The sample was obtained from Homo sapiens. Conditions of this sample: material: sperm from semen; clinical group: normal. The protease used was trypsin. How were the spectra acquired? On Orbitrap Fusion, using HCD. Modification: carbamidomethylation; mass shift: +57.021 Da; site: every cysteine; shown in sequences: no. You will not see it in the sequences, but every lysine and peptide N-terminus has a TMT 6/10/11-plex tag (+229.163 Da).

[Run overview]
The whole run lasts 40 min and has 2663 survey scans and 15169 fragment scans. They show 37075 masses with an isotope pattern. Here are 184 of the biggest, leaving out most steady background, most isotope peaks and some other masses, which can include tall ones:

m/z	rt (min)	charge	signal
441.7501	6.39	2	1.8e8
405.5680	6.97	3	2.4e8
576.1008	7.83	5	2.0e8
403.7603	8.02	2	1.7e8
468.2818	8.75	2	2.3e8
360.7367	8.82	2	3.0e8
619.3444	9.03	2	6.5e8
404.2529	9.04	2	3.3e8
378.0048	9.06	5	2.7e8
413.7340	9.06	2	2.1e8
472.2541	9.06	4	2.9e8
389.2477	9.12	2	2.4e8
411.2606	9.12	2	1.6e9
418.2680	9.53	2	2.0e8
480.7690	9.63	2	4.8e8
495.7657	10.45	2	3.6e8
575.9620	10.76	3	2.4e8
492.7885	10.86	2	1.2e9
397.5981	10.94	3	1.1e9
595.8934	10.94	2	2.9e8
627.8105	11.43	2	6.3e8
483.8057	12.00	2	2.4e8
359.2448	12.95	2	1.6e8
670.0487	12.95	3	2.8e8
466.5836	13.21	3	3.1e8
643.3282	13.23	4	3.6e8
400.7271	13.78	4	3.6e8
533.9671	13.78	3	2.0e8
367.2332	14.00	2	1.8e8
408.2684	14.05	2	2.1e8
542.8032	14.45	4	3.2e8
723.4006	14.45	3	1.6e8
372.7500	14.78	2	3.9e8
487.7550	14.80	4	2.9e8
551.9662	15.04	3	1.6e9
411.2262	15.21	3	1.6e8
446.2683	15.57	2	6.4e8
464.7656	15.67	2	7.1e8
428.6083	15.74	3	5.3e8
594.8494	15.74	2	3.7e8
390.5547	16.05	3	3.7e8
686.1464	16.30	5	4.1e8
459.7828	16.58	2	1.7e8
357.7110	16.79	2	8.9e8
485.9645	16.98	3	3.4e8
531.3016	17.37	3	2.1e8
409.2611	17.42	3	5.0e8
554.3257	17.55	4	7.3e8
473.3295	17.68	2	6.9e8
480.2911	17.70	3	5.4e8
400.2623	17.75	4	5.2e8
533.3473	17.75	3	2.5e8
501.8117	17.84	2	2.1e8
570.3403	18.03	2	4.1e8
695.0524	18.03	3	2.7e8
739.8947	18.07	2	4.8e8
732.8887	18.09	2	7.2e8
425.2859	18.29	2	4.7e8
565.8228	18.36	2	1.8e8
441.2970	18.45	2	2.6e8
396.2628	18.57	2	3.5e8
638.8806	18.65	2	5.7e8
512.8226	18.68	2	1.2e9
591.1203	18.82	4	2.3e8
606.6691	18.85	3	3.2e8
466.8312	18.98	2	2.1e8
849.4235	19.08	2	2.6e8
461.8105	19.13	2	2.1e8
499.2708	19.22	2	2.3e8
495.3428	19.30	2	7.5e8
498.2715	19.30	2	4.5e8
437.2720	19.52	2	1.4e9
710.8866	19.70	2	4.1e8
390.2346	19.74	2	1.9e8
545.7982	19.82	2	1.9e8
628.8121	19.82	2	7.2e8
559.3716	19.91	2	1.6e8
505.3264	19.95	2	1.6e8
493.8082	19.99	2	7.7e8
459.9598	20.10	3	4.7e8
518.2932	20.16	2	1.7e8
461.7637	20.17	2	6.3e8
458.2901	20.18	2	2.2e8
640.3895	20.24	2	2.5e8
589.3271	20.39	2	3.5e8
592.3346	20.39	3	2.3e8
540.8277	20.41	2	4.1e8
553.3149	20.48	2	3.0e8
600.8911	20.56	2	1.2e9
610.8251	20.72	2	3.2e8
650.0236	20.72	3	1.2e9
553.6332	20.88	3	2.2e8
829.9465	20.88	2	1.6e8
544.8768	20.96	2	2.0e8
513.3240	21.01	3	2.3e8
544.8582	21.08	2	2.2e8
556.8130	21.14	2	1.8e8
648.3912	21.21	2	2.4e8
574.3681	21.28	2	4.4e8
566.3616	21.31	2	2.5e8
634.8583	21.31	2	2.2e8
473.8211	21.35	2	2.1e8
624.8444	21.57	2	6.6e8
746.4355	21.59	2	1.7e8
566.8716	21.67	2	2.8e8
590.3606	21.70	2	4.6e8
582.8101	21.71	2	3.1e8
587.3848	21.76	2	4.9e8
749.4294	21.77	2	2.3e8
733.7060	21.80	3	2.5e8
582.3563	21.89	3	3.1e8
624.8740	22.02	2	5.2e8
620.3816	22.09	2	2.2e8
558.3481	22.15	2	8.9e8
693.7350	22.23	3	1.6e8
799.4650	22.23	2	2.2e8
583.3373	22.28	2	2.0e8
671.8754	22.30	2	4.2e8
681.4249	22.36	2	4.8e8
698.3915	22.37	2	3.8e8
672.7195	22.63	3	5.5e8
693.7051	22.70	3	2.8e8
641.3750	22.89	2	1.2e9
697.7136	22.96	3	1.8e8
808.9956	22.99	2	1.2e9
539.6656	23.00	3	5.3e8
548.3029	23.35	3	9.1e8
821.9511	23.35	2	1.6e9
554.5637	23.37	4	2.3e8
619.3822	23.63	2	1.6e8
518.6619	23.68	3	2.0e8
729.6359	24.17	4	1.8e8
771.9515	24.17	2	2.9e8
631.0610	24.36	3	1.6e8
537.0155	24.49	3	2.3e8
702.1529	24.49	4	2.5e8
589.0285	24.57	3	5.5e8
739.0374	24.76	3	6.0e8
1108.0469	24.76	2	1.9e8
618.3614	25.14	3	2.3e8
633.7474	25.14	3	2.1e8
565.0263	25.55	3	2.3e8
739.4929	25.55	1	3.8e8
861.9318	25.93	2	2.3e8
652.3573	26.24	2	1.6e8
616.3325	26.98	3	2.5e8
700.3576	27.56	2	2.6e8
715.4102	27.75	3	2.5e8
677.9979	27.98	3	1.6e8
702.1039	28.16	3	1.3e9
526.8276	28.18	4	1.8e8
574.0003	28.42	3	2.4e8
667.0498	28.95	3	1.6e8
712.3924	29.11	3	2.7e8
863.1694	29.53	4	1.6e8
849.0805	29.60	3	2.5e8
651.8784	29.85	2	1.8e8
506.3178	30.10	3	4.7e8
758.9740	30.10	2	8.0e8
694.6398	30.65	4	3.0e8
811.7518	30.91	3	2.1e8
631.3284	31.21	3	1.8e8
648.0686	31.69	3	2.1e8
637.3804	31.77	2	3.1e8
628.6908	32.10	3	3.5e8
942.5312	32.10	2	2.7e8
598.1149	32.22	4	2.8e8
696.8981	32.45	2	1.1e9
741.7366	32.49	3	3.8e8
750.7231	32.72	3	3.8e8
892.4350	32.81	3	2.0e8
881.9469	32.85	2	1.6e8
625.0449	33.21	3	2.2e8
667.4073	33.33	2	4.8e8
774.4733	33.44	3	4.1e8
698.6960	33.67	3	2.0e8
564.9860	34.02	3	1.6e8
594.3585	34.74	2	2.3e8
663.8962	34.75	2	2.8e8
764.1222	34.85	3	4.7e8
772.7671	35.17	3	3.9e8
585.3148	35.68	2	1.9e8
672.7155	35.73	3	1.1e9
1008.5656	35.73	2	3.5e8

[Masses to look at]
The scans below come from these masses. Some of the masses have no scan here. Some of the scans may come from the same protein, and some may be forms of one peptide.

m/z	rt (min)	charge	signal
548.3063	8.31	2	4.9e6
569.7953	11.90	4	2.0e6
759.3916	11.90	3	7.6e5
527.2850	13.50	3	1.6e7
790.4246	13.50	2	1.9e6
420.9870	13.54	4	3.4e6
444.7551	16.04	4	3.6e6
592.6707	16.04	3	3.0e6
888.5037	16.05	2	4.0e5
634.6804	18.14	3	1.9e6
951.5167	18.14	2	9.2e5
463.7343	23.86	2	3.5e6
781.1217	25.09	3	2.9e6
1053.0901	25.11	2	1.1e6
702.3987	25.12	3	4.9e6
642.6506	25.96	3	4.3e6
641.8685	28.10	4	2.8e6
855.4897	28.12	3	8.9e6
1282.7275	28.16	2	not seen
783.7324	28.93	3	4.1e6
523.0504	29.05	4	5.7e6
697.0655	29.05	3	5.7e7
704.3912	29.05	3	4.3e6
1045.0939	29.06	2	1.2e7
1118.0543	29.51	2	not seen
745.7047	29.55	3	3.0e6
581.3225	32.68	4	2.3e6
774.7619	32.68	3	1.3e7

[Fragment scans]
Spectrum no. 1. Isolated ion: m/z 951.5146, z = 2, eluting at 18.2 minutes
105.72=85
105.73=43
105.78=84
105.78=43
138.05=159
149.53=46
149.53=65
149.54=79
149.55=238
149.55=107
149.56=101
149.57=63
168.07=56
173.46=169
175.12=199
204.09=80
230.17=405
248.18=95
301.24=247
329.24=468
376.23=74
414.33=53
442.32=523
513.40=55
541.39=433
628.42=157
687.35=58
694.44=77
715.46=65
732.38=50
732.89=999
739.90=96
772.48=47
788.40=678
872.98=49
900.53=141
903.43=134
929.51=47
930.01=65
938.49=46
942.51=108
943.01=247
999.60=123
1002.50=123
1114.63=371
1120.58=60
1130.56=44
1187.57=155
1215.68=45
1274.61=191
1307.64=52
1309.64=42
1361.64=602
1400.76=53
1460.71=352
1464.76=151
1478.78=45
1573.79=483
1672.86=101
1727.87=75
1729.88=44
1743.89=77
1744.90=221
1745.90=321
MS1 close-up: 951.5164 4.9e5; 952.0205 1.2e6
Assignments:
m/z 175.12: y1
m/z 230.17: cleaved tag
m/z 301.24: a1
m/z 329.24: b1
m/z 414.33: a2
m/z 442.32: b2
m/z 513.40: a3
m/z 541.39: b3
m/z 628.42: b4
m/z 687.35: y6
m/z 715.46: b5
m/z 772.48: b6
m/z 788.40: y7
m/z 900.53: b7
m/z 903.43: y8
m/z 942.51: parent-18^2
m/z 943.01: parent-17^2
m/z 999.60: b8
m/z 1002.50: y9
m/z 1114.63: b9
m/z 1130.56: y10
m/z 1187.57: y11
m/z 1215.68: b10
m/z 1274.61: y12
m/z 1361.64: y13
m/z 1400.76: b12
m/z 1460.71: y14
m/z 1573.79: y15
Interpretation: VLVSSGQVDTGQQQAR [secure, 99%]

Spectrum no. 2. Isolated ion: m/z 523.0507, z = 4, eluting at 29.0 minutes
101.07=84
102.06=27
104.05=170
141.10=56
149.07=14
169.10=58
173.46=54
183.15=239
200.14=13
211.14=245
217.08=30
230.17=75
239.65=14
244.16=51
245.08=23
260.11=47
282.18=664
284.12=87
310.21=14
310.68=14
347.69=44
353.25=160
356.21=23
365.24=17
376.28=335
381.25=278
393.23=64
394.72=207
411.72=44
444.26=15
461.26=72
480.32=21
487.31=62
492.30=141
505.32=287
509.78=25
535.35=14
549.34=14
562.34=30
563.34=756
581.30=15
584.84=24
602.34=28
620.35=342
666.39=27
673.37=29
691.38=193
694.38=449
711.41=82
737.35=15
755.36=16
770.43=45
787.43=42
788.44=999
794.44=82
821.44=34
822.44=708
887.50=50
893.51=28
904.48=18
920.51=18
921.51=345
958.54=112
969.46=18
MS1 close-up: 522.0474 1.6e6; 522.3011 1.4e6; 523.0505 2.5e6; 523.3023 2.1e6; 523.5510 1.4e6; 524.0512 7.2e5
Assignments:
m/z 101.07: immonium Q
m/z 102.06: immonium E
m/z 104.05: immonium M
m/z 141.10: int(PA-28)
m/z 169.10: int(PA)
m/z 183.15: int(PI-28)
m/z 211.14: int(PI)
m/z 217.08: int(DE-28)
m/z 230.17: cleaved tag
m/z 244.16: y2-18^2
m/z 245.08: int(DE)
m/z 260.11: int(MQ)
m/z 282.18: int(PIA)
m/z 284.12: int(PAD)
m/z 310.21: int(VPI)
m/z 310.68: y3^2
m/z 365.24: a1
m/z 376.28: y1
m/z 381.25: int(VPIA)
m/z 393.23: b1
m/z 394.72: y5^2
m/z 444.26: y6^2
m/z 487.31: y2-18
m/z 492.30: b2
m/z 505.32: y2
m/z 535.35: a3
m/z 549.34: int(PIAVPA)
m/z 563.34: b3
m/z 584.84: y9^2
m/z 602.34: y3-18
m/z 620.35: y3
m/z 666.39: a4
m/z 673.37: y4-18
m/z 691.38: y4
m/z 694.38: b4
m/z 770.43: y5-18
m/z 788.44: y5
m/z 794.44: a5
m/z 822.44: b5
m/z 887.50: y6
m/z 893.51: a6
m/z 904.48: b6-17
m/z 921.51: b6
m/z 958.54: y7
Interpretation: YVAMQVPIAVPADEK [secure, 99%]

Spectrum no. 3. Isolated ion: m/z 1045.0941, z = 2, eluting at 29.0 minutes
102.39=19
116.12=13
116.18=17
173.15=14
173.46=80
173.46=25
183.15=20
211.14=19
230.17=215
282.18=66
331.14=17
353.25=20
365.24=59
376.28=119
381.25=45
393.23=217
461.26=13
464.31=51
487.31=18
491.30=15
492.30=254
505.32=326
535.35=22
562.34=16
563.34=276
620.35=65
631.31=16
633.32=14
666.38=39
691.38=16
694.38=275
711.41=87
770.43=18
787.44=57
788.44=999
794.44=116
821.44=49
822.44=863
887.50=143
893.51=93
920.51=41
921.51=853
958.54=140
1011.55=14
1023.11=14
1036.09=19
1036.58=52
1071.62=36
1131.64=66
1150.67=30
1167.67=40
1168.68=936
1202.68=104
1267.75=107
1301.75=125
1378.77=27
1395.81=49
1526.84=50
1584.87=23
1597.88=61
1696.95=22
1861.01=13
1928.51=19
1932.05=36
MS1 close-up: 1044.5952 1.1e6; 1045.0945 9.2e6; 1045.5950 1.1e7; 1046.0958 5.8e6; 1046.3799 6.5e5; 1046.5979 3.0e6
The same neutral mass as scan 2, in a different charge state and at about the same time. Recurring here: that scan's b6, y1, y2, y3, y4, y5, y6 and y7.
Assignments:
m/z 183.15: int(PI-28)
m/z 211.14: int(PI)
m/z 230.17: cleaved tag
m/z 282.18: int(PIA)
m/z 331.14: int(AMQ)
m/z 365.24: a1
m/z 376.28: y1
m/z 381.25: int(VPIA)
m/z 393.23: b1
m/z 464.31: a2
m/z 487.31: y2-18
m/z 492.30: b2
m/z 505.32: y2
m/z 535.35: a3
m/z 563.34: b3
m/z 620.35: y3
m/z 666.38: a4
m/z 691.38: y4
m/z 694.38: b4
m/z 770.43: y5-18
m/z 788.44: y5
m/z 794.44: a5
m/z 822.44: b5
m/z 887.50: y6
m/z 893.51: a6
m/z 921.51: b6
m/z 958.54: y7
m/z 1036.09: parent-18^2
m/z 1036.58: parent-17^2
m/z 1071.62: y8
m/z 1131.64: b8
m/z 1150.67: y9-18
m/z 1168.68: y9
m/z 1202.68: b9
m/z 1267.75: y10
m/z 1301.75: b10
m/z 1378.77: y11-17
m/z 1395.81: y11
m/z 1526.84: y12
m/z 1584.87: b13
m/z 1597.88: y13
m/z 1696.95: y14
Interpretation: YVAMQVPIAVPADEK [secure, 99%]

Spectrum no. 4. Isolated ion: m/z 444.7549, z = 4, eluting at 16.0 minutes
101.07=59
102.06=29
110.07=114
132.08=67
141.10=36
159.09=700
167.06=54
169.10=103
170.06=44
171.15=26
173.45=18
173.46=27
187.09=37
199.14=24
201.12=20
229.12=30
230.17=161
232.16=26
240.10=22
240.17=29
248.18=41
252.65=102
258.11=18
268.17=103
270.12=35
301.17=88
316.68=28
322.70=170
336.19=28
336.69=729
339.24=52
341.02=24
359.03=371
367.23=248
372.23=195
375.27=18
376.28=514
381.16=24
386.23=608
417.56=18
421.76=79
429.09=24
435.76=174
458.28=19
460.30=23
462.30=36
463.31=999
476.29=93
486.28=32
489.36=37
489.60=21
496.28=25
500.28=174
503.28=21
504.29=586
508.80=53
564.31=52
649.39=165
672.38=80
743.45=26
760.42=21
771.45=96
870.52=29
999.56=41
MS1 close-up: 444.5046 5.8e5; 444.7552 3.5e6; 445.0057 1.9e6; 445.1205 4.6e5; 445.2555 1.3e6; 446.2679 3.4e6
Assignments:
m/z 101.07: immonium Q
m/z 102.06: immonium E
m/z 110.07: immonium H
m/z 141.10: int(PA-28)
m/z 159.09: immonium W
m/z 169.10: int(PA)
m/z 171.15: int(VV-28)
m/z 199.14: int(VV)
m/z 201.12: int(VE-28)
m/z 229.12: int(VE)
m/z 230.17: cleaved tag
m/z 232.16: y2^2
m/z 240.10: int(EQ-18)
m/z 252.65: b2^2
m/z 258.11: int(EQ)
m/z 268.17: int(PAV)
m/z 301.17: b3^2
m/z 316.68: y3-17^2
m/z 336.69: b4^2
m/z 339.24: a1
m/z 367.23: b1
m/z 376.28: y1
m/z 386.23: b5^2
m/z 435.76: b6^2
m/z 463.31: y2
m/z 476.29: a2
m/z 496.28: int(PAVVE)
m/z 500.28: b7^2
m/z 503.28: y6^2
m/z 504.29: b2
m/z 564.31: b8^2
m/z 649.39: y3
m/z 672.38: b4
m/z 743.45: a5
m/z 760.42: y4-17
m/z 771.45: b5
m/z 870.52: b6
m/z 999.56: b7
Interpretation: HHPAVVEQWSK [secure, 99%]

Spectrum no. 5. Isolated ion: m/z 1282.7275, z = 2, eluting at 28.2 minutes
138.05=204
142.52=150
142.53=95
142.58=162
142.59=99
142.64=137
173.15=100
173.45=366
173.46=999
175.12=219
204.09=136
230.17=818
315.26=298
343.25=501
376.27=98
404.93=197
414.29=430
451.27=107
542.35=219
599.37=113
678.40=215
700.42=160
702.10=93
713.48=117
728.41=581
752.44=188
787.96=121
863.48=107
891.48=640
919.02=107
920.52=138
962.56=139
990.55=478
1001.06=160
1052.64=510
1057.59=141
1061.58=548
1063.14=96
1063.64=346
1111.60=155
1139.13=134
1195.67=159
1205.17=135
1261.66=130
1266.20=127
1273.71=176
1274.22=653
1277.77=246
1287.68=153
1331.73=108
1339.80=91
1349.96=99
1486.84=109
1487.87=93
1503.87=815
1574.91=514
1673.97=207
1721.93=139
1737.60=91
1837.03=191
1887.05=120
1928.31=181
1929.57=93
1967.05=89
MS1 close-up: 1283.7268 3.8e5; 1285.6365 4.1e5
Assignments:
m/z 175.12: y1
m/z 230.17: cleaved tag
m/z 315.26: a1
m/z 343.25: b1
m/z 414.29: b2
m/z 451.27: y3
m/z 542.35: b3
m/z 599.37: b4
m/z 678.40: y5
m/z 700.42: a5
m/z 728.41: b5
m/z 752.44: y10^2
m/z 787.96: y11^2
m/z 891.48: b6
m/z 919.02: y13^2
m/z 920.52: y7
m/z 962.56: a7
m/z 990.55: b7
m/z 1001.06: b14^2
m/z 1057.59: b15^2
m/z 1061.58: b8
m/z 1111.60: y17^2
m/z 1139.13: b16^2
m/z 1195.67: b17^2
m/z 1273.71: parent-18^2
m/z 1274.22: parent-17^2
m/z 1277.77: y8
m/z 1287.68: b10
m/z 1486.84: y10-17
m/z 1503.87: y10
m/z 1574.91: y11
m/z 1673.97: y12
m/z 1837.03: y13
m/z 1887.05: b13
Interpretation: LAQGEYVAPEKIENIYIR [secure, 99%]

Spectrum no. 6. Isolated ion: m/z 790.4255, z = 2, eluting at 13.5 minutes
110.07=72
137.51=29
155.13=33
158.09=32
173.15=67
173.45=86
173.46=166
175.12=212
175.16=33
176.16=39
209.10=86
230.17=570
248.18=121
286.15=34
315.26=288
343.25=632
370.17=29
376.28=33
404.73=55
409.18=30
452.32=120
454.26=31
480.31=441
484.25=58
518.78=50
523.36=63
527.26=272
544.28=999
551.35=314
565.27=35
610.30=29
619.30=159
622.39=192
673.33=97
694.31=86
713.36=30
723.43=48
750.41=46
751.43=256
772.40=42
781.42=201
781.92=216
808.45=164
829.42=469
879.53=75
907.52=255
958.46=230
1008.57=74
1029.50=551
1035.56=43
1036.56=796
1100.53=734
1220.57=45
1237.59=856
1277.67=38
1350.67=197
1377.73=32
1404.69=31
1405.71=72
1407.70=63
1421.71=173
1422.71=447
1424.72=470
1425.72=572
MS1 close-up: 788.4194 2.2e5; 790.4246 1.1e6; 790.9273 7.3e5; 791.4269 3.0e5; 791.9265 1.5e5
Assignments:
m/z 110.07: immonium H
m/z 158.09: y1-17
m/z 175.12: y1
m/z 209.10: int(HA)
m/z 230.17: cleaved tag
m/z 286.15: y2-17
m/z 315.26: a1
m/z 343.25: b1
m/z 370.17: int(PGSQ)
m/z 404.73: b6^2
m/z 409.18: int(HAAE)
m/z 452.32: a2
m/z 454.26: b7^2
m/z 480.31: b2
m/z 518.78: b8^2
m/z 523.36: a3
m/z 527.26: y5-17
m/z 544.28: y5
m/z 551.35: b3
m/z 610.30: y12-18^2
m/z 619.30: y12^2
m/z 622.39: b4
m/z 673.33: y6
m/z 723.43: a5
m/z 751.43: b5
m/z 772.40: y7
m/z 781.42: parent-18^2
m/z 781.92: parent-18^2+i
m/z 808.45: b6
m/z 829.42: y8
m/z 879.53: a7
m/z 907.52: b7
m/z 958.46: y9
m/z 1008.57: a8
m/z 1029.50: y10
m/z 1036.56: b8
m/z 1100.53: y11
m/z 1220.57: y12-17
m/z 1237.59: y12
m/z 1277.67: b11
Interpretation: LHAAEGVEPGSQR [secure, 99%]

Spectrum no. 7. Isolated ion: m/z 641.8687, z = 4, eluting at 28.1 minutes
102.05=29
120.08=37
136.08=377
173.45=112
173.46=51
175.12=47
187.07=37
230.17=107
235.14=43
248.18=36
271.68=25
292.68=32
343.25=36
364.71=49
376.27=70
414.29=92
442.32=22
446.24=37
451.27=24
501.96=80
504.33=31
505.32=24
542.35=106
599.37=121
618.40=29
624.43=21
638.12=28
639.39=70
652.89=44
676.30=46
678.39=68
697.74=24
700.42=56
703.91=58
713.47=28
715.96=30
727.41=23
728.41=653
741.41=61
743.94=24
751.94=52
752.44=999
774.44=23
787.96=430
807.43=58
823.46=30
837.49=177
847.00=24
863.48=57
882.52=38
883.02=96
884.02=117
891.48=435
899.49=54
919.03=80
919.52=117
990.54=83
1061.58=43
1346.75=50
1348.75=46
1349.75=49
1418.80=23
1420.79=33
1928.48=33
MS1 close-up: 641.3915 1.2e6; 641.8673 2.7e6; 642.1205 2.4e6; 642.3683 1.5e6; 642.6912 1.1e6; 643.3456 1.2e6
The same neutral mass as scan 5, in a different charge state and at about the same time. Shared peaks include that scan's b7, b8, y1, y3, y5, y10^2, y11^2 and y13^2.
Assignments:
m/z 102.05: immonium E
m/z 136.08: immonium Y
m/z 175.12: y1
m/z 187.07: int(GE)
m/z 230.17: cleaved tag
m/z 343.25: b1
m/z 414.29: b2
m/z 451.27: y3
m/z 501.96: y10^3
m/z 542.35: b3
m/z 599.37: b4
m/z 639.39: y8^2
m/z 678.39: y5
m/z 700.42: a5
m/z 703.91: y9^2
m/z 728.41: b5
m/z 741.41: y17^3
m/z 752.44: y10^2
m/z 787.96: y11^2
m/z 807.43: y6
m/z 837.49: y12^2
m/z 863.48: a6
m/z 891.48: b6
m/z 919.03: y13^2
m/z 919.52: y13^2+i
m/z 990.54: b7
m/z 1061.58: b8
Interpretation: LAQGEYVAPEKIENIYIR [secure, 99%]

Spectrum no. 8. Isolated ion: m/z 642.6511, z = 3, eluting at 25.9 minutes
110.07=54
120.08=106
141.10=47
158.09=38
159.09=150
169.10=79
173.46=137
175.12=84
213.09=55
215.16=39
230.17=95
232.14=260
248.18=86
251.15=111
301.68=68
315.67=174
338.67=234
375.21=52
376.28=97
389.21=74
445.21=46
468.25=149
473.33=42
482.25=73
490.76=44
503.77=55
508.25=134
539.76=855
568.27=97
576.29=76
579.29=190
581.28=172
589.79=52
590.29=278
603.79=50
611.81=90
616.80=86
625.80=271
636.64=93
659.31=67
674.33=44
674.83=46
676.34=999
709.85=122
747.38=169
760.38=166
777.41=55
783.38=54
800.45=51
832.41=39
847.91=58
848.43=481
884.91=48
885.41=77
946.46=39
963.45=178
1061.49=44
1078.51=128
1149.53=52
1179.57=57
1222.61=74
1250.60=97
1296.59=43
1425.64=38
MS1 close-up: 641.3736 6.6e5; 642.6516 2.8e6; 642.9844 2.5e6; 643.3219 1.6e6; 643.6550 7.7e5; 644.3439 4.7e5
Assignments:
m/z 120.08: immonium F
m/z 141.10: int(AP-28)
m/z 158.09: y1-17
m/z 159.09: immonium W
m/z 169.10: int(AP)
m/z 175.12: y1
m/z 230.17: cleaved tag
m/z 232.14: y2
m/z 251.15: b2^2
m/z 315.67: b3^2
m/z 338.67: y6^2
m/z 389.21: b4^2
m/z 445.21: int(PAFE)
m/z 482.25: b5^2
m/z 508.25: y4
m/z 539.76: b6^2
m/z 579.29: y5
m/z 581.28: b7-18^2
m/z 590.29: b7^2
m/z 616.80: b8-18^2
m/z 625.80: b8^2
m/z 636.64: parent-18^3
m/z 659.31: y6-17
m/z 674.33: b9^2
m/z 674.83: b9^2+i
m/z 676.34: y6
m/z 709.85: b10^2
m/z 747.38: y7
m/z 760.38: b4-17
m/z 777.41: b4
m/z 783.38: b11^2
m/z 847.91: b12^2
m/z 848.43: y8
m/z 946.46: b5-17
m/z 963.45: y9
m/z 1061.49: b6-17
m/z 1078.51: b6
m/z 1149.53: y10
m/z 1179.57: b7
m/z 1222.61: a8
m/z 1250.60: b8
m/z 1296.59: y11
m/z 1425.64: y12
Interpretation: RDEFWDTAPAFEGR [secure, 99%]

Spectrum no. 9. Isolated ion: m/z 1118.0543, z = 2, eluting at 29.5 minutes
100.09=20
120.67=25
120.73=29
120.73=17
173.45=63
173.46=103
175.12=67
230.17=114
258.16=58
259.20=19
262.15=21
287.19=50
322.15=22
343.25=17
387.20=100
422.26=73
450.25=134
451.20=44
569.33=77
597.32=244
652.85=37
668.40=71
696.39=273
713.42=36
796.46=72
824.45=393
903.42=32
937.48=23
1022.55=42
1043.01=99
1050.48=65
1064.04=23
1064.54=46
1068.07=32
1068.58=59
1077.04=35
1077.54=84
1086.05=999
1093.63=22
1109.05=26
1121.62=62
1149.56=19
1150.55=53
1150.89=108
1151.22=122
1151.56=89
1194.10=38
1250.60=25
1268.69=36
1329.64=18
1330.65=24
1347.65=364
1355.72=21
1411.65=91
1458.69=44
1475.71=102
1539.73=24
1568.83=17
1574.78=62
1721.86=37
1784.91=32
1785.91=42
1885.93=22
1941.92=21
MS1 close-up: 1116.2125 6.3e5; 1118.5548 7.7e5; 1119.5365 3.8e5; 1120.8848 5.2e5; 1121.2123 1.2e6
Assignments:
m/z 175.12: y1
m/z 230.17: cleaved tag
m/z 258.16: y2-64
m/z 259.20: a1
m/z 287.19: b1
m/z 322.15: y2
m/z 387.20: y3-64
m/z 422.26: a2
m/z 450.25: b2
m/z 451.20: y3
m/z 569.33: a3
m/z 597.32: b3
m/z 668.40: a4
m/z 696.39: b4
m/z 796.46: a5
m/z 824.45: b5
m/z 903.42: y8-64
m/z 1022.55: b7
m/z 1086.05: parent-64^2
m/z 1093.63: a8
m/z 1109.05: parent-18^2
m/z 1121.62: b8
m/z 1149.56: y10-64
m/z 1250.60: y11-64
m/z 1268.69: b9
m/z 1347.65: y12-64
m/z 1355.72: b10
m/z 1411.65: y12
m/z 1475.71: y13-64
m/z 1568.83: b12
m/z 1574.78: y14-64
m/z 1721.86: y15-64
m/z 1784.91: b14
m/z 1785.91: b14+i
Interpretation: GYFVQPTVFSNVTDEM(ox)R [secure, 99%]

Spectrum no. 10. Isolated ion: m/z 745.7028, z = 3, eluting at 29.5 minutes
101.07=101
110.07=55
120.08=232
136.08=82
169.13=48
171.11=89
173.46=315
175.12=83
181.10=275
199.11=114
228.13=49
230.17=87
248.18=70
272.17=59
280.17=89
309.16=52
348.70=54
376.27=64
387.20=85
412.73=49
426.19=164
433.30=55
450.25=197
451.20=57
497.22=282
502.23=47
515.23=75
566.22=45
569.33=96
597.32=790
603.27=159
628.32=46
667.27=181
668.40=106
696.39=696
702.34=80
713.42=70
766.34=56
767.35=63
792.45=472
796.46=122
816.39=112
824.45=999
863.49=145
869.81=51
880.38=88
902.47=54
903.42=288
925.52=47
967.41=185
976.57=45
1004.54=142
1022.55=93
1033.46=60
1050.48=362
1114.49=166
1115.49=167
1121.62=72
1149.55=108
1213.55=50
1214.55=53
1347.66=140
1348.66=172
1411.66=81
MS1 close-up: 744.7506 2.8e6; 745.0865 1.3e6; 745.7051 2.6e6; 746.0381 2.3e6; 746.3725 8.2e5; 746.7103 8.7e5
Same neutral mass as scan 9, in a different charge state and at about the same time. Recurring here: that scan's b3, b4, b5, b7, b8, y1, y3 and y12.
Assignments:
m/z 101.07: immonium Q
m/z 120.08: immonium F
m/z 136.08: immonium Y
m/z 171.11: int(PT-28)
m/z 175.12: y1
m/z 181.10: int(PT-18)
m/z 199.11: int(PT)
m/z 228.13: int(VQ)
m/z 230.17: cleaved tag
m/z 387.20: y3-64
m/z 450.25: b2
m/z 451.20: y3
m/z 502.23: y4-64
m/z 566.22: y4
m/z 569.33: a3
m/z 597.32: b3
m/z 603.27: y5-64
m/z 667.27: y5
m/z 668.40: a4
m/z 696.39: b4
m/z 702.34: y6-64
m/z 766.34: y6
m/z 796.46: a5
m/z 816.39: y7-64
m/z 824.45: b5
m/z 880.38: y7
m/z 903.42: y8-64
m/z 967.41: y8
m/z 1004.54: b7-18
m/z 1022.55: b7
m/z 1050.48: y9-64
m/z 1114.49: y9
m/z 1115.49: y9+i
m/z 1121.62: b8
m/z 1149.55: y10-64
m/z 1213.55: y10
m/z 1214.55: y10+i
m/z 1347.66: y12-64
m/z 1348.66: y12-64+i
m/z 1411.66: y12
Interpretation: GYFVQPTVFSNVTDEM(ox)R [secure, 99%]

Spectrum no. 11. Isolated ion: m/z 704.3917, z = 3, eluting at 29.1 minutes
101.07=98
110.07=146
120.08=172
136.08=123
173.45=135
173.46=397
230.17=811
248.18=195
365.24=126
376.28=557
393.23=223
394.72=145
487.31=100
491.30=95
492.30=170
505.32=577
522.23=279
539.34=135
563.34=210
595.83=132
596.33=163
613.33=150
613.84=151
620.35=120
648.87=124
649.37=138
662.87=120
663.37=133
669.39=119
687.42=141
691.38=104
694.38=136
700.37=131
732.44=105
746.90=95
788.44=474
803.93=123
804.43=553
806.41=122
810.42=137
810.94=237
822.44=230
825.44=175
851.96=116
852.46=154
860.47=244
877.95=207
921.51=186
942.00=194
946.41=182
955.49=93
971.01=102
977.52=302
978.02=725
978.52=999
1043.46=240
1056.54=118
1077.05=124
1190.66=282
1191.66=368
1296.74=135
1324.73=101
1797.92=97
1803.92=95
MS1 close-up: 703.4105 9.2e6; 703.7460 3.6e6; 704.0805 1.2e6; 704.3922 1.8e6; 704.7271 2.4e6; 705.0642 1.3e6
Assignments: none made
Interpretation: none found

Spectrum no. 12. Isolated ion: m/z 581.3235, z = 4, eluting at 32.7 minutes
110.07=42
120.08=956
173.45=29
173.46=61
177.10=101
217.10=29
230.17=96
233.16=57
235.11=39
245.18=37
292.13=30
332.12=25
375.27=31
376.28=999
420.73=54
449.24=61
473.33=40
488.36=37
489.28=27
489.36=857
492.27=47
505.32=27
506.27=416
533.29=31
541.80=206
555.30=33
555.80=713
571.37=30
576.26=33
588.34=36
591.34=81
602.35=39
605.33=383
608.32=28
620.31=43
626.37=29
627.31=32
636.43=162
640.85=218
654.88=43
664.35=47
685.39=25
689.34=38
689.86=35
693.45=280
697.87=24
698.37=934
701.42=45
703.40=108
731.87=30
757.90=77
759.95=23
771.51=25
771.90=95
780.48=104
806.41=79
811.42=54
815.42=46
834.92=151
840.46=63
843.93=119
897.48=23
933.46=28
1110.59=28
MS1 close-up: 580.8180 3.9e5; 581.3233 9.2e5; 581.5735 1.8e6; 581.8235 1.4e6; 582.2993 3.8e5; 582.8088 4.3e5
Assignments:
m/z 110.07: immonium H
m/z 120.08: immonium F
m/z 217.10: int(FS-18)
m/z 230.17: cleaved tag
m/z 235.11: int(FS)
m/z 245.18: y2^2
m/z 292.13: int(FSG)
m/z 376.28: y1
m/z 420.73: b6^2
m/z 449.24: b7^2
m/z 489.36: y2
m/z 506.27: b8^2
m/z 555.80: b9^2
m/z 602.35: b4
m/z 605.33: b10^2
m/z 636.43: y3
m/z 640.85: b11^2
m/z 685.39: b5-18
m/z 689.86: b12-17^2
m/z 693.45: y4
m/z 698.37: b12^2
m/z 703.40: b5
m/z 771.90: b13^2
m/z 780.48: y5
m/z 806.41: b14-18^2
m/z 815.42: b14^2
m/z 834.92: b15-18^2
m/z 840.46: b6
m/z 843.93: b15^2
m/z 897.48: b7
m/z 1110.59: b9
Interpretation: GAMLTHGNVVADFSGFLK [secure, 99%]

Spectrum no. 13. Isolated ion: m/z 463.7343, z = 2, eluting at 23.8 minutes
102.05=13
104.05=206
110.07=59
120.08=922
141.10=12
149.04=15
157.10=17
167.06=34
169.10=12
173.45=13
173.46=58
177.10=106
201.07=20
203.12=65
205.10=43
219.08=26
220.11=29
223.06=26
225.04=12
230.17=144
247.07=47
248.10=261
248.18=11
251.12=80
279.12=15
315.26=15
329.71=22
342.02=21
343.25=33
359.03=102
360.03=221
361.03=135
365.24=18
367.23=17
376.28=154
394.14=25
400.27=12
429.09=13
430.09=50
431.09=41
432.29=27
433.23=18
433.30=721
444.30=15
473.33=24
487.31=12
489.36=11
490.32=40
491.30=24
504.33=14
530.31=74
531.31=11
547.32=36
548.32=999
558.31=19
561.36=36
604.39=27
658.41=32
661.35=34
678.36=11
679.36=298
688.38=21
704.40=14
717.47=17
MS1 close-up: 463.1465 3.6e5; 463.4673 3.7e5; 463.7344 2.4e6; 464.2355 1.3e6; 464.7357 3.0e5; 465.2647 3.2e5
Assignments: none made
Interpretation: no confident match

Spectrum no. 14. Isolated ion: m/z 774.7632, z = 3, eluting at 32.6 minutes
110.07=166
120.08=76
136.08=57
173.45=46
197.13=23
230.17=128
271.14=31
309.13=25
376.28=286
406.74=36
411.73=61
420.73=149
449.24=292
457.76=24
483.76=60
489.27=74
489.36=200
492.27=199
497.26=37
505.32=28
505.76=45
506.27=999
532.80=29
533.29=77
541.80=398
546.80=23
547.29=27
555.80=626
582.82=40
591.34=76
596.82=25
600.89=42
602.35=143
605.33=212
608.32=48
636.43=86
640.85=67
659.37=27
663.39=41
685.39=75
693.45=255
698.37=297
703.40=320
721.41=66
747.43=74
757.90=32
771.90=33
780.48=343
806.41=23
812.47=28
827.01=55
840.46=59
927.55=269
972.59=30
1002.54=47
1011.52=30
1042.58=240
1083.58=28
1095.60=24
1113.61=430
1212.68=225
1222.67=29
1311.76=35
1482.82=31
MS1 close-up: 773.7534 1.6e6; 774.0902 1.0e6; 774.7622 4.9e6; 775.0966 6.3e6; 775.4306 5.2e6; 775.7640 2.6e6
Same neutral mass as scan 12, at another charge and at about the same time. The peaks in common include scan 12's b11^2, b12^2, b13^2, y1, y2, y3, y4 and y5.
Assignments:
m/z 110.07: immonium H
m/z 120.08: immonium F
m/z 230.17: cleaved tag
m/z 271.14: int(GNV)
m/z 309.13: int(HGN)
m/z 376.28: y1
m/z 411.73: b6-18^2
m/z 420.73: b6^2
m/z 449.24: b7^2
m/z 489.27: b3
m/z 489.36: y2
m/z 497.26: b8-18^2
m/z 506.27: b8^2
m/z 546.80: b9-18^2
m/z 547.29: b9-17^2
m/z 555.80: b9^2
m/z 596.82: b10-17^2
m/z 602.35: b4
m/z 605.33: b10^2
m/z 636.43: y3
m/z 640.85: b11^2
m/z 685.39: b5-18
m/z 693.45: y4
m/z 698.37: b12^2
m/z 703.40: b5
m/z 771.90: b13^2
m/z 780.48: y5
m/z 806.41: b14-18^2
m/z 812.47: a6
m/z 840.46: b6
m/z 927.55: y6
m/z 1011.52: b8
m/z 1042.58: y7
m/z 1095.60: y8-18
m/z 1113.61: y8
m/z 1212.68: y9
m/z 1311.76: y10
m/z 1482.82: y12
Interpretation: GAMLTHGNVVADFSGFLK [secure, 99%]

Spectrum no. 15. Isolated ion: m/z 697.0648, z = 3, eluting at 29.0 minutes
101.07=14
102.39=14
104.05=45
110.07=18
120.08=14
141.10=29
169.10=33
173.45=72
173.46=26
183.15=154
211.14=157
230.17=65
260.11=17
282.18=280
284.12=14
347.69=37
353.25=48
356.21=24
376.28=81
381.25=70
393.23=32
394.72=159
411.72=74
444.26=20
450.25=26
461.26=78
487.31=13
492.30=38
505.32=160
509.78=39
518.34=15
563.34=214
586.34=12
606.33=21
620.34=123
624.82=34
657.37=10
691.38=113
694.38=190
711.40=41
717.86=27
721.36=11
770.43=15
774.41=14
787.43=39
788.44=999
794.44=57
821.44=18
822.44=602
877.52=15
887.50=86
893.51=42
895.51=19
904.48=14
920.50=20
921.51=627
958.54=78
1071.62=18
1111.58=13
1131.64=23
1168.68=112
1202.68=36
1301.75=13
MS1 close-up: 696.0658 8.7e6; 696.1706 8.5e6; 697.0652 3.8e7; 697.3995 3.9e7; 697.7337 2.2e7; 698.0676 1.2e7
Same neutral mass as scan 3, in a different charge state and at about the same time. Recurring here: that scan's y2, y3, y4, y5, y6, y7, y8 and y9.
Assignments:
m/z 101.07: immonium Q
m/z 104.05: immonium M
m/z 141.10: int(PA-28)
m/z 169.10: int(PA)
m/z 183.15: int(PI-28)
m/z 211.14: int(PI)
m/z 230.17: cleaved tag
m/z 260.11: int(MQ)
m/z 282.18: int(PIA)
m/z 284.12: int(PAD)
m/z 376.28: y1
m/z 381.25: int(VPIA)
m/z 393.23: b1
m/z 394.72: y5^2
m/z 444.26: y6^2
m/z 487.31: y2-18
m/z 492.30: b2
m/z 505.32: y2
m/z 563.34: b3
m/z 620.34: y3
m/z 691.38: y4
m/z 694.38: b4
m/z 770.43: y5-18
m/z 788.44: y5
m/z 794.44: a5
m/z 822.44: b5
m/z 887.50: y6
m/z 893.51: a6
m/z 904.48: b6-17
m/z 921.51: b6
m/z 958.54: y7
m/z 1071.62: y8
m/z 1131.64: b8
m/z 1168.68: y9
m/z 1202.68: b9
m/z 1301.75: b10
Interpretation: YVAMQVPIAVPADEK [secure, 99%]

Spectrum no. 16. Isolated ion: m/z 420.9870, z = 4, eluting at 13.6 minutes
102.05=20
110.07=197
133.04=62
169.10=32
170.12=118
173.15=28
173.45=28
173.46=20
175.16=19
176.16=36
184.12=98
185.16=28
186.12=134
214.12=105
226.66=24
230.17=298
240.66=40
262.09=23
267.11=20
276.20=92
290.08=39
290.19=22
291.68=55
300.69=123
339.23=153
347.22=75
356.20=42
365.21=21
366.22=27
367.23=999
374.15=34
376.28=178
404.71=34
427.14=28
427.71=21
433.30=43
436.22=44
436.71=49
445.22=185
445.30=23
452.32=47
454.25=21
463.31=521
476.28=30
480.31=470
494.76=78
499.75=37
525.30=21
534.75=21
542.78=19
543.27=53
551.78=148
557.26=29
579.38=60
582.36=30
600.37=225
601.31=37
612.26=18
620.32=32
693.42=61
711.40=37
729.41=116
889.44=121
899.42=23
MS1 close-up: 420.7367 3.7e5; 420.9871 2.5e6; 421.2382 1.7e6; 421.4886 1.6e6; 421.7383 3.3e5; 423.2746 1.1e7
Assignments:
m/z 102.05: immonium E
m/z 110.07: immonium H
m/z 133.04: immonium C(cam)
m/z 184.12: b1^2
m/z 186.12: int(VN-28)
m/z 214.12: int(VN)
m/z 230.17: cleaved tag
m/z 240.66: b2^2
m/z 262.09: int(CE-28)
m/z 267.11: int(EH)
m/z 290.08: int(CE)
m/z 290.19: b3^2
m/z 291.68: y3-18^2
m/z 300.69: y3^2
m/z 339.23: a1
m/z 347.22: b4^2
m/z 356.20: y4-18^2
m/z 365.21: y4^2
m/z 367.23: b1
m/z 374.15: int(NVC)
m/z 376.28: y1
m/z 427.14: int(CEH)
m/z 436.22: y5-18^2
m/z 436.71: y5-17^2
m/z 445.22: y5^2
m/z 445.30: y2-18
m/z 452.32: a2
m/z 463.31: y2
m/z 480.31: b2
m/z 494.76: y6^2
m/z 542.78: y7-18^2
m/z 543.27: y7-17^2
m/z 551.78: y7^2
m/z 579.38: b3
m/z 582.36: y3-18
m/z 600.37: y3
m/z 601.31: y8^2
m/z 693.42: b4
m/z 711.40: y4-18
m/z 729.41: y4
m/z 889.44: y5
Interpretation: HLVNVCEHSK [secure, 99%]

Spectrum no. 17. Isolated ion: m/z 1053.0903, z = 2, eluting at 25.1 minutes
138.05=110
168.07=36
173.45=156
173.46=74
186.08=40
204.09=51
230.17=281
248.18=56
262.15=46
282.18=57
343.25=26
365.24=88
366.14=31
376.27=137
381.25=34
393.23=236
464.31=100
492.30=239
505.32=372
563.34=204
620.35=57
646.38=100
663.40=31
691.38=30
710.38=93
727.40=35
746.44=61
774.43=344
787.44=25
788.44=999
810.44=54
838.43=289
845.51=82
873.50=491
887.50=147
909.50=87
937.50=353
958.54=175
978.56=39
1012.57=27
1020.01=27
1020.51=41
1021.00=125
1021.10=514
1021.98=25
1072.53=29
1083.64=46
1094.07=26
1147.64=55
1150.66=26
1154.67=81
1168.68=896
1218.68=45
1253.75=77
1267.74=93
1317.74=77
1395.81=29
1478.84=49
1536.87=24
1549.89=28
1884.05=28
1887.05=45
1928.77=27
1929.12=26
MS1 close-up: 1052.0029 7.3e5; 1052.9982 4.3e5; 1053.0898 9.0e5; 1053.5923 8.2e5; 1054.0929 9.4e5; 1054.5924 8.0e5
Relative to scan 2, the neutral mass is about 15.99 Da heavier. The peaks in common include that scan's b3, y1, y2, y3, y4, y5, y6 and y7. Moved by the same mass: that scan's b4 to 710.38, b5 to 838.43, b6 to 937.50.
Assignments:
m/z 230.17: cleaved tag
m/z 282.18: int(PIA)
m/z 365.24: a1
m/z 376.27: y1
m/z 381.25: int(VPIA)
m/z 393.23: b1
m/z 464.31: a2
m/z 492.30: b2
m/z 505.32: y2
m/z 563.34: b3
m/z 620.35: y3
m/z 646.38: b4-64
m/z 691.38: y4
m/z 710.38: b4
m/z 774.43: b5-64
m/z 788.44: y5
m/z 810.44: a5
m/z 838.43: b5
m/z 873.50: b6-64
m/z 887.50: y6
m/z 909.50: a6
m/z 937.50: b6
m/z 958.54: y7
m/z 1083.64: b8-64
m/z 1147.64: b8
m/z 1150.66: y9-18
m/z 1154.67: b9-64
m/z 1168.68: y9
m/z 1218.68: b9
m/z 1267.74: y10
m/z 1317.74: b10
m/z 1395.81: y11
m/z 1478.84: y12-64
m/z 1536.87: b13-64
Interpretation: YVAM(ox)QVPIAVPADEK [secure, 99%]

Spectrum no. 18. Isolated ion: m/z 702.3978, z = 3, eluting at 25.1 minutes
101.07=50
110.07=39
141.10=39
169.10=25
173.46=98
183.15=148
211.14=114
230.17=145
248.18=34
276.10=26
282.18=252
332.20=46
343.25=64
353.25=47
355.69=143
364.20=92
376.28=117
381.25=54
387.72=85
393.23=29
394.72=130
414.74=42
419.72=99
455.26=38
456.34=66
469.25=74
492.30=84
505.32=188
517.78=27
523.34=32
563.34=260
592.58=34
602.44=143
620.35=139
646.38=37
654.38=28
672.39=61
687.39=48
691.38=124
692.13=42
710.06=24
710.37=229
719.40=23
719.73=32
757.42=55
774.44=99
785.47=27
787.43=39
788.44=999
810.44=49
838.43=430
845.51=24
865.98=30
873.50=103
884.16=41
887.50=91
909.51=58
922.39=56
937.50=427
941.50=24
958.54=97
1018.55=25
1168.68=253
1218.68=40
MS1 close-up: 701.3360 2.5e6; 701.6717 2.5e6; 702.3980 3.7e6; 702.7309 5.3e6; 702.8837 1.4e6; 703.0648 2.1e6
Same neutral mass as scan 17, in a different charge state and at about the same time. Shared peaks include that scan's y1, y2, y3, y4, y5, y6, y7 and y9.
Assignments:
m/z 101.07: immonium Q
m/z 141.10: int(PA-28)
m/z 169.10: int(PA)
m/z 183.15: int(PI-28)
m/z 211.14: int(PI)
m/z 230.17: cleaved tag
m/z 276.10: int(M(ox)Q)
m/z 282.18: int(PIA)
m/z 376.28: y1
m/z 381.25: int(VPIA)
m/z 393.23: b1
m/z 394.72: y5^2
m/z 492.30: b2
m/z 505.32: y2
m/z 563.34: b3
m/z 620.35: y3
m/z 646.38: b4-64
m/z 691.38: y4
m/z 710.37: b4
m/z 774.44: b5-64
m/z 788.44: y5
m/z 810.44: a5
m/z 838.43: b5
m/z 873.50: b6-64
m/z 887.50: y6
m/z 909.51: a6
m/z 937.50: b6
m/z 958.54: y7
m/z 1168.68: y9
m/z 1218.68: b9
Interpretation: YVAM(ox)QVPIAVPADEK [secure, 99%]

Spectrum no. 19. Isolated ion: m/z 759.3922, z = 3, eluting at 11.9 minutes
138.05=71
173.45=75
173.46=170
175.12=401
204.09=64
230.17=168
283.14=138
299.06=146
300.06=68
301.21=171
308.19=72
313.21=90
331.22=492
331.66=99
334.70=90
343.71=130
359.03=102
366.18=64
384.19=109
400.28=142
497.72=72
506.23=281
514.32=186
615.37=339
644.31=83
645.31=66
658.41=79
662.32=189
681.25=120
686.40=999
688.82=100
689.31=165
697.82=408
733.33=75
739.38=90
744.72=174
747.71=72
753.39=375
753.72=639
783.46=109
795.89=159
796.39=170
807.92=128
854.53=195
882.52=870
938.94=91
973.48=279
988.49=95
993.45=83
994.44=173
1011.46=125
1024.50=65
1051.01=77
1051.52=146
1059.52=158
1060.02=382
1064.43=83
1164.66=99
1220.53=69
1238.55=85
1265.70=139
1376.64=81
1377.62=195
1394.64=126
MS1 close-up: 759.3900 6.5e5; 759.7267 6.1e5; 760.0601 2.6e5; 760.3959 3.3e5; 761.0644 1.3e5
Assignments:
m/z 175.12: y1
m/z 230.17: cleaved tag
m/z 283.14: int(PGQ)
m/z 301.21: b1
m/z 313.21: y2-18
m/z 331.22: y2
m/z 331.66: y5^2
m/z 384.19: int(NTAP)
m/z 400.28: b2
m/z 497.72: y8-17^2
m/z 506.23: y8^2
m/z 514.32: b3
m/z 615.37: b4
m/z 644.31: y5-18
m/z 658.41: a5
m/z 662.32: y5
m/z 681.25: int(PHDESD)
m/z 686.40: b5
m/z 688.82: y12-18^2
m/z 689.31: y12-17^2
m/z 697.82: y12^2
m/z 753.39: parent-18^3
m/z 753.72: parent-17^3
m/z 783.46: b6
m/z 795.89: y14^2
m/z 796.39: y14^2+i
m/z 807.92: b14^2
m/z 854.53: a7
m/z 882.52: b7
m/z 938.94: y17^2
m/z 973.48: b17^2
m/z 988.49: y18^2
m/z 993.45: y8-18
m/z 994.44: y8-17
m/z 1011.46: y8
m/z 1051.52: b18^2
m/z 1164.66: b10
m/z 1265.70: b11
m/z 1376.64: y12-18
m/z 1377.62: y12-17
m/z 1394.64: y12
Interpretation: AVNTAPVPGQTPHDESDRR [secure, 99%]

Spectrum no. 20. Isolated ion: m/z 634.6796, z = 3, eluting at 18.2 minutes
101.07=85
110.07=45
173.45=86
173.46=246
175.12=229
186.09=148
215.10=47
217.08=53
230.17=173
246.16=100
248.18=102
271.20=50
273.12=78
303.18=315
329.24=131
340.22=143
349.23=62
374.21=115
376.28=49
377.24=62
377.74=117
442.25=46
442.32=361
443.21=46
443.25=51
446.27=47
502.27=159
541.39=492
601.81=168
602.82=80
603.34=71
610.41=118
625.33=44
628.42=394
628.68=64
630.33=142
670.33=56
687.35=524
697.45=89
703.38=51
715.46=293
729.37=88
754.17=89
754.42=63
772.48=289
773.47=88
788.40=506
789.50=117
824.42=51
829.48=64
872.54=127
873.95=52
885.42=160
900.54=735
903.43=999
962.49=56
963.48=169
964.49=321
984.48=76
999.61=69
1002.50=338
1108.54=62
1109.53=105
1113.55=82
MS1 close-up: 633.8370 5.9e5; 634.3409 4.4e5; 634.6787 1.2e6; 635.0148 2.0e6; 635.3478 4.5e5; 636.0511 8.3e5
Same neutral mass as scan 1, in a different charge state and at about the same time. The peaks in common include that scan's b6, b7, b8, y1, y6, y7, y8 and y9.
Assignments:
m/z 101.07: immonium Q
m/z 175.12: y1
m/z 186.09: int(GQ)
m/z 215.10: int(VD)
m/z 217.08: int(DT)
m/z 230.17: cleaved tag
m/z 246.16: y2
m/z 273.12: int(SGQ)
m/z 329.24: b1
m/z 374.21: y3
m/z 442.32: b2
m/z 443.21: y8-18^2
m/z 502.27: y4
m/z 541.39: b3
m/z 610.41: b4-18
m/z 628.42: b4
m/z 630.33: y5
m/z 670.33: y6-17
m/z 687.35: y6
m/z 697.45: b5-18
m/z 715.46: b5
m/z 772.48: b6
m/z 788.40: y7
m/z 872.54: a7
m/z 885.42: y8-18
m/z 900.54: b7
m/z 903.43: y8
m/z 984.48: y9-18
m/z 999.61: b8
m/z 1002.50: y9
Interpretation: VLVSSGQVDTGQQQAR [secure, 99%]

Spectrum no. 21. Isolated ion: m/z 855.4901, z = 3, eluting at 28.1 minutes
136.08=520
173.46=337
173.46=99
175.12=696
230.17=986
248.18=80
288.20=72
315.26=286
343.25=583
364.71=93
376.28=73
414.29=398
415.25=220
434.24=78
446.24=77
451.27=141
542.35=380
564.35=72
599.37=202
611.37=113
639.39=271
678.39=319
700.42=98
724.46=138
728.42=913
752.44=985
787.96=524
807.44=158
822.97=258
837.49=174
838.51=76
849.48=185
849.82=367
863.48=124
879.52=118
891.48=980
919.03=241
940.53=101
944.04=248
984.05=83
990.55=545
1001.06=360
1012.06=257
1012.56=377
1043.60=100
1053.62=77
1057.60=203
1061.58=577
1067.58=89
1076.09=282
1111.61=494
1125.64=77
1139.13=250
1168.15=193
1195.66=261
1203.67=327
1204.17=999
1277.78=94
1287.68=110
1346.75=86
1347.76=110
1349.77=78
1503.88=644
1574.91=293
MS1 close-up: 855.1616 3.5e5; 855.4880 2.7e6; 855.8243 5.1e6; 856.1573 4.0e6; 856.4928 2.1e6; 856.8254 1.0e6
Same neutral mass as scan 7, at another charge and at about the same time. Shared peaks include that scan's y3, y5, y6, y8^2, y10^2, y11^2, y12^2 and y13^2.
Assignments:
m/z 136.08: immonium Y
m/z 175.12: y1
m/z 230.17: cleaved tag
m/z 288.20: y2
m/z 315.26: a1
m/z 343.25: b1
m/z 414.29: b2
m/z 434.24: y3-17
m/z 451.27: y3
m/z 542.35: b3
m/z 564.35: y4
m/z 599.37: b4
m/z 639.39: y8^2
m/z 678.39: y5
m/z 700.42: a5
m/z 728.42: b5
m/z 752.44: y10^2
m/z 787.96: y11^2
m/z 807.44: y6
m/z 822.97: b11^2
m/z 837.49: y12^2
m/z 849.48: parent-18^3
m/z 849.82: parent-17^3
m/z 863.48: a6
m/z 879.52: b12^2
m/z 891.48: b6
m/z 919.03: y13^2
m/z 940.53: int(PEKIEN)
m/z 944.04: b13^2
m/z 990.55: b7
m/z 1001.06: b14^2
m/z 1012.06: y15^2
m/z 1012.56: y15^2+i
m/z 1057.60: b15^2
m/z 1061.58: b8
m/z 1067.58: y16-17^2
m/z 1076.09: y16^2
m/z 1111.61: y17^2
m/z 1139.13: b16^2
m/z 1195.66: b17^2
m/z 1277.78: y8
m/z 1287.68: b10
m/z 1503.88: y10
m/z 1574.91: y11
Interpretation: LAQGEYVAPEKIENIYIR [secure, 99%]

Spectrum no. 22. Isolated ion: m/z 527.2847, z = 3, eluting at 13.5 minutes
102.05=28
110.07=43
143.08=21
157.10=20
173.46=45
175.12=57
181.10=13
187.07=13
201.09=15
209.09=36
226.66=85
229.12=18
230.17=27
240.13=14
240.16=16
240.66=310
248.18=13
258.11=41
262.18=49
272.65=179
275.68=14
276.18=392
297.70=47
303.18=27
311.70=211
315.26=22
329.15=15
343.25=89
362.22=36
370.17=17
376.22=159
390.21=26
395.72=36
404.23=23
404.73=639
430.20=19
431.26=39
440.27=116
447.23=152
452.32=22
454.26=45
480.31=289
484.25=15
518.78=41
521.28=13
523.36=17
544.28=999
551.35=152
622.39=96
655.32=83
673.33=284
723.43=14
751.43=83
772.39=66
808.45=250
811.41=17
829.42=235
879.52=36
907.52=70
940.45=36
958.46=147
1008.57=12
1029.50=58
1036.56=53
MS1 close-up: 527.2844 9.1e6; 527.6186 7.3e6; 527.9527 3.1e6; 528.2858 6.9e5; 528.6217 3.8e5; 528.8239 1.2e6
The same neutral mass as scan 6, in a different charge state and at about the same time. Shared peaks include that scan's b8^2, y1, y5, y6, y7, y8, y9 and y10.
Assignments:
m/z 102.05: immonium E
m/z 110.07: immonium H
m/z 143.08: int(AA)
m/z 157.10: int(GV)
m/z 175.12: y1
m/z 187.07: int(EG)
m/z 201.09: int(AE)
m/z 229.12: int(VE)
m/z 230.17: cleaved tag
m/z 240.66: b2^2
m/z 258.11: int(AEG)
m/z 272.65: y5^2
m/z 276.18: b3^2
m/z 303.18: y2
m/z 311.70: b4^2
m/z 315.26: a1
m/z 329.15: int(AAEG)
m/z 343.25: b1
m/z 370.17: int(PGSQ)
m/z 376.22: b5^2
m/z 390.21: y3
m/z 395.72: b6-18^2
m/z 404.73: b6^2
m/z 430.20: y4-17
m/z 447.23: y4
m/z 452.32: a2
m/z 454.26: b7^2
m/z 480.31: b2
m/z 518.78: b8^2
m/z 521.28: parent-18^3
m/z 523.36: a3
m/z 544.28: y5
m/z 551.35: b3
m/z 622.39: b4
m/z 655.32: y6-18
m/z 673.33: y6
m/z 723.43: a5
m/z 751.43: b5
m/z 772.39: y7
m/z 808.45: b6
m/z 811.41: y8-18
m/z 829.42: y8
m/z 879.52: a7
m/z 907.52: b7
m/z 940.45: y9-18
m/z 958.46: y9
m/z 1008.57: a8
m/z 1029.50: y10
m/z 1036.56: b8
Interpretation: LHAAEGVEPGSQR [secure, 99%]

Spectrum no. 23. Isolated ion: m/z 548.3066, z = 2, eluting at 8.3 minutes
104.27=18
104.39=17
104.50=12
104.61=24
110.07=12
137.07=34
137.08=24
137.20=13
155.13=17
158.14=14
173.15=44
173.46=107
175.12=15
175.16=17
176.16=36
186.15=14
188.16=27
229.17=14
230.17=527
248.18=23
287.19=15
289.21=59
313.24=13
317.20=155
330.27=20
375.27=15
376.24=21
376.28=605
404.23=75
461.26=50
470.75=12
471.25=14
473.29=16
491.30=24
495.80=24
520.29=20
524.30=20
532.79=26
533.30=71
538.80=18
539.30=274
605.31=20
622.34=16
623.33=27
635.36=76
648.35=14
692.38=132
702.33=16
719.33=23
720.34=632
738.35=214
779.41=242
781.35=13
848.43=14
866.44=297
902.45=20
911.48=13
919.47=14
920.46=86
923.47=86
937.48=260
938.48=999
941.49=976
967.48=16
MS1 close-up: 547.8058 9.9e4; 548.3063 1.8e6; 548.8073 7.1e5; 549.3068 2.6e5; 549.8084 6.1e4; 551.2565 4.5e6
Assignments:
m/z 230.17: cleaved tag
m/z 289.21: a1
m/z 317.20: b1
m/z 376.24: a2
m/z 376.28: y1
m/z 404.23: b2
m/z 461.26: b3
m/z 473.29: y2-18
m/z 491.30: y2
m/z 539.30: parent-18^2
m/z 605.31: b5
m/z 635.36: y4
m/z 692.38: y5
m/z 702.33: b6-18
m/z 720.34: b6
m/z 779.41: y6
Interpretation: SSGSGDK [secure, 98%]

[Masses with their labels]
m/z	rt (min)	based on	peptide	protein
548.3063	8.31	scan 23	SSGSGDK	CABYR (or a close relative)
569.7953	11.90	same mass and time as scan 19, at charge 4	AVNTAPVPGQTPHDESDRR	SYT7
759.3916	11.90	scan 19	AVNTAPVPGQTPHDESDRR	SYT7
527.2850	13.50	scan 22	LHAAEGVEPGSQR	UBTD2
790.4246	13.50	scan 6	LHAAEGVEPGSQR	UBTD2
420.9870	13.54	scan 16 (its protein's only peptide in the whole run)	HLVNVCEHSK	OPHN1 (rests on one peptide)
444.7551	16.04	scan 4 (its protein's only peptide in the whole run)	HHPAVVEQWSK	RALGAPB (rests on one peptide)
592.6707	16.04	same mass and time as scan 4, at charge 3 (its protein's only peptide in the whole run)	HHPAVVEQWSK	RALGAPB (rests on one peptide)
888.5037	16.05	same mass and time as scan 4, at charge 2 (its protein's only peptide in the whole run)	HHPAVVEQWSK	RALGAPB (rests on one peptide)
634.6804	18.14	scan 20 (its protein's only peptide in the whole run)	VLVSSGQVDTGQQQAR	WDR62 (rests on one peptide)
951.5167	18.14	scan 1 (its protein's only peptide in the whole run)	VLVSSGQVDTGQQQAR	WDR62 (rests on one peptide)
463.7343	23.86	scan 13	unknown	-
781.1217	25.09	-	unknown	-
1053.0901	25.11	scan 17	YVAM(ox)QVPIAVPADEK	CABYR
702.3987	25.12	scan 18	YVAM(ox)QVPIAVPADEK	CABYR
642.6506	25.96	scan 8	RDEFWDTAPAFEGR	UBTD2 (or a close relative)
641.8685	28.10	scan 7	LAQGEYVAPEKIENIYIR	ACSL6
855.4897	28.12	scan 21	LAQGEYVAPEKIENIYIR	ACSL6
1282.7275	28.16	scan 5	LAQGEYVAPEKIENIYIR	ACSL6
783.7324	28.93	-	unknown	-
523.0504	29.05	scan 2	YVAMQVPIAVPADEK	CABYR
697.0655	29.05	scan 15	YVAMQVPIAVPADEK	CABYR
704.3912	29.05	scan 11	unknown	-
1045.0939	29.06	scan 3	YVAMQVPIAVPADEK	CABYR
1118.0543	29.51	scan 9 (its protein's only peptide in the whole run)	GYFVQPTVFSNVTDEM(ox)R	ALDH1A1 (rests on one peptide)
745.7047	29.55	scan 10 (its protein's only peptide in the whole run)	GYFVQPTVFSNVTDEM(ox)R	ALDH1A1 (rests on one peptide)
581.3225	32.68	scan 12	GAMLTHGNVVADFSGFLK	ACSL6
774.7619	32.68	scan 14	GAMLTHGNVVADFSGFLK	ACSL6

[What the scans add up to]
- Scans 2, 3, 15, 17, 18 and 23: 2 peptides of Isoform 3 of Calcium-binding tyrosine phosphorylation-regulated protein (CABYR, O75952-3). These scans cover residues 290-304 and 345-351 of its 379 residues. 1 of the peptides could also come from a close relative.
- Scans 5, 7, 12, 14 and 21: 2 peptides of Long-chain-fatty-acid--CoA ligase 6 (ACSL6, Q9UKU0). These scans cover residues 285-302 and 562-579 of its 697 residues.
- Scans 6, 8 and 22: 2 peptides of Ubiquitin domain-containing protein 2 (UBTD2, Q8WUN7). These scans cover residues 54-67 and 181-193 of its 234 residues. 1 of the peptides could also come from a close relative.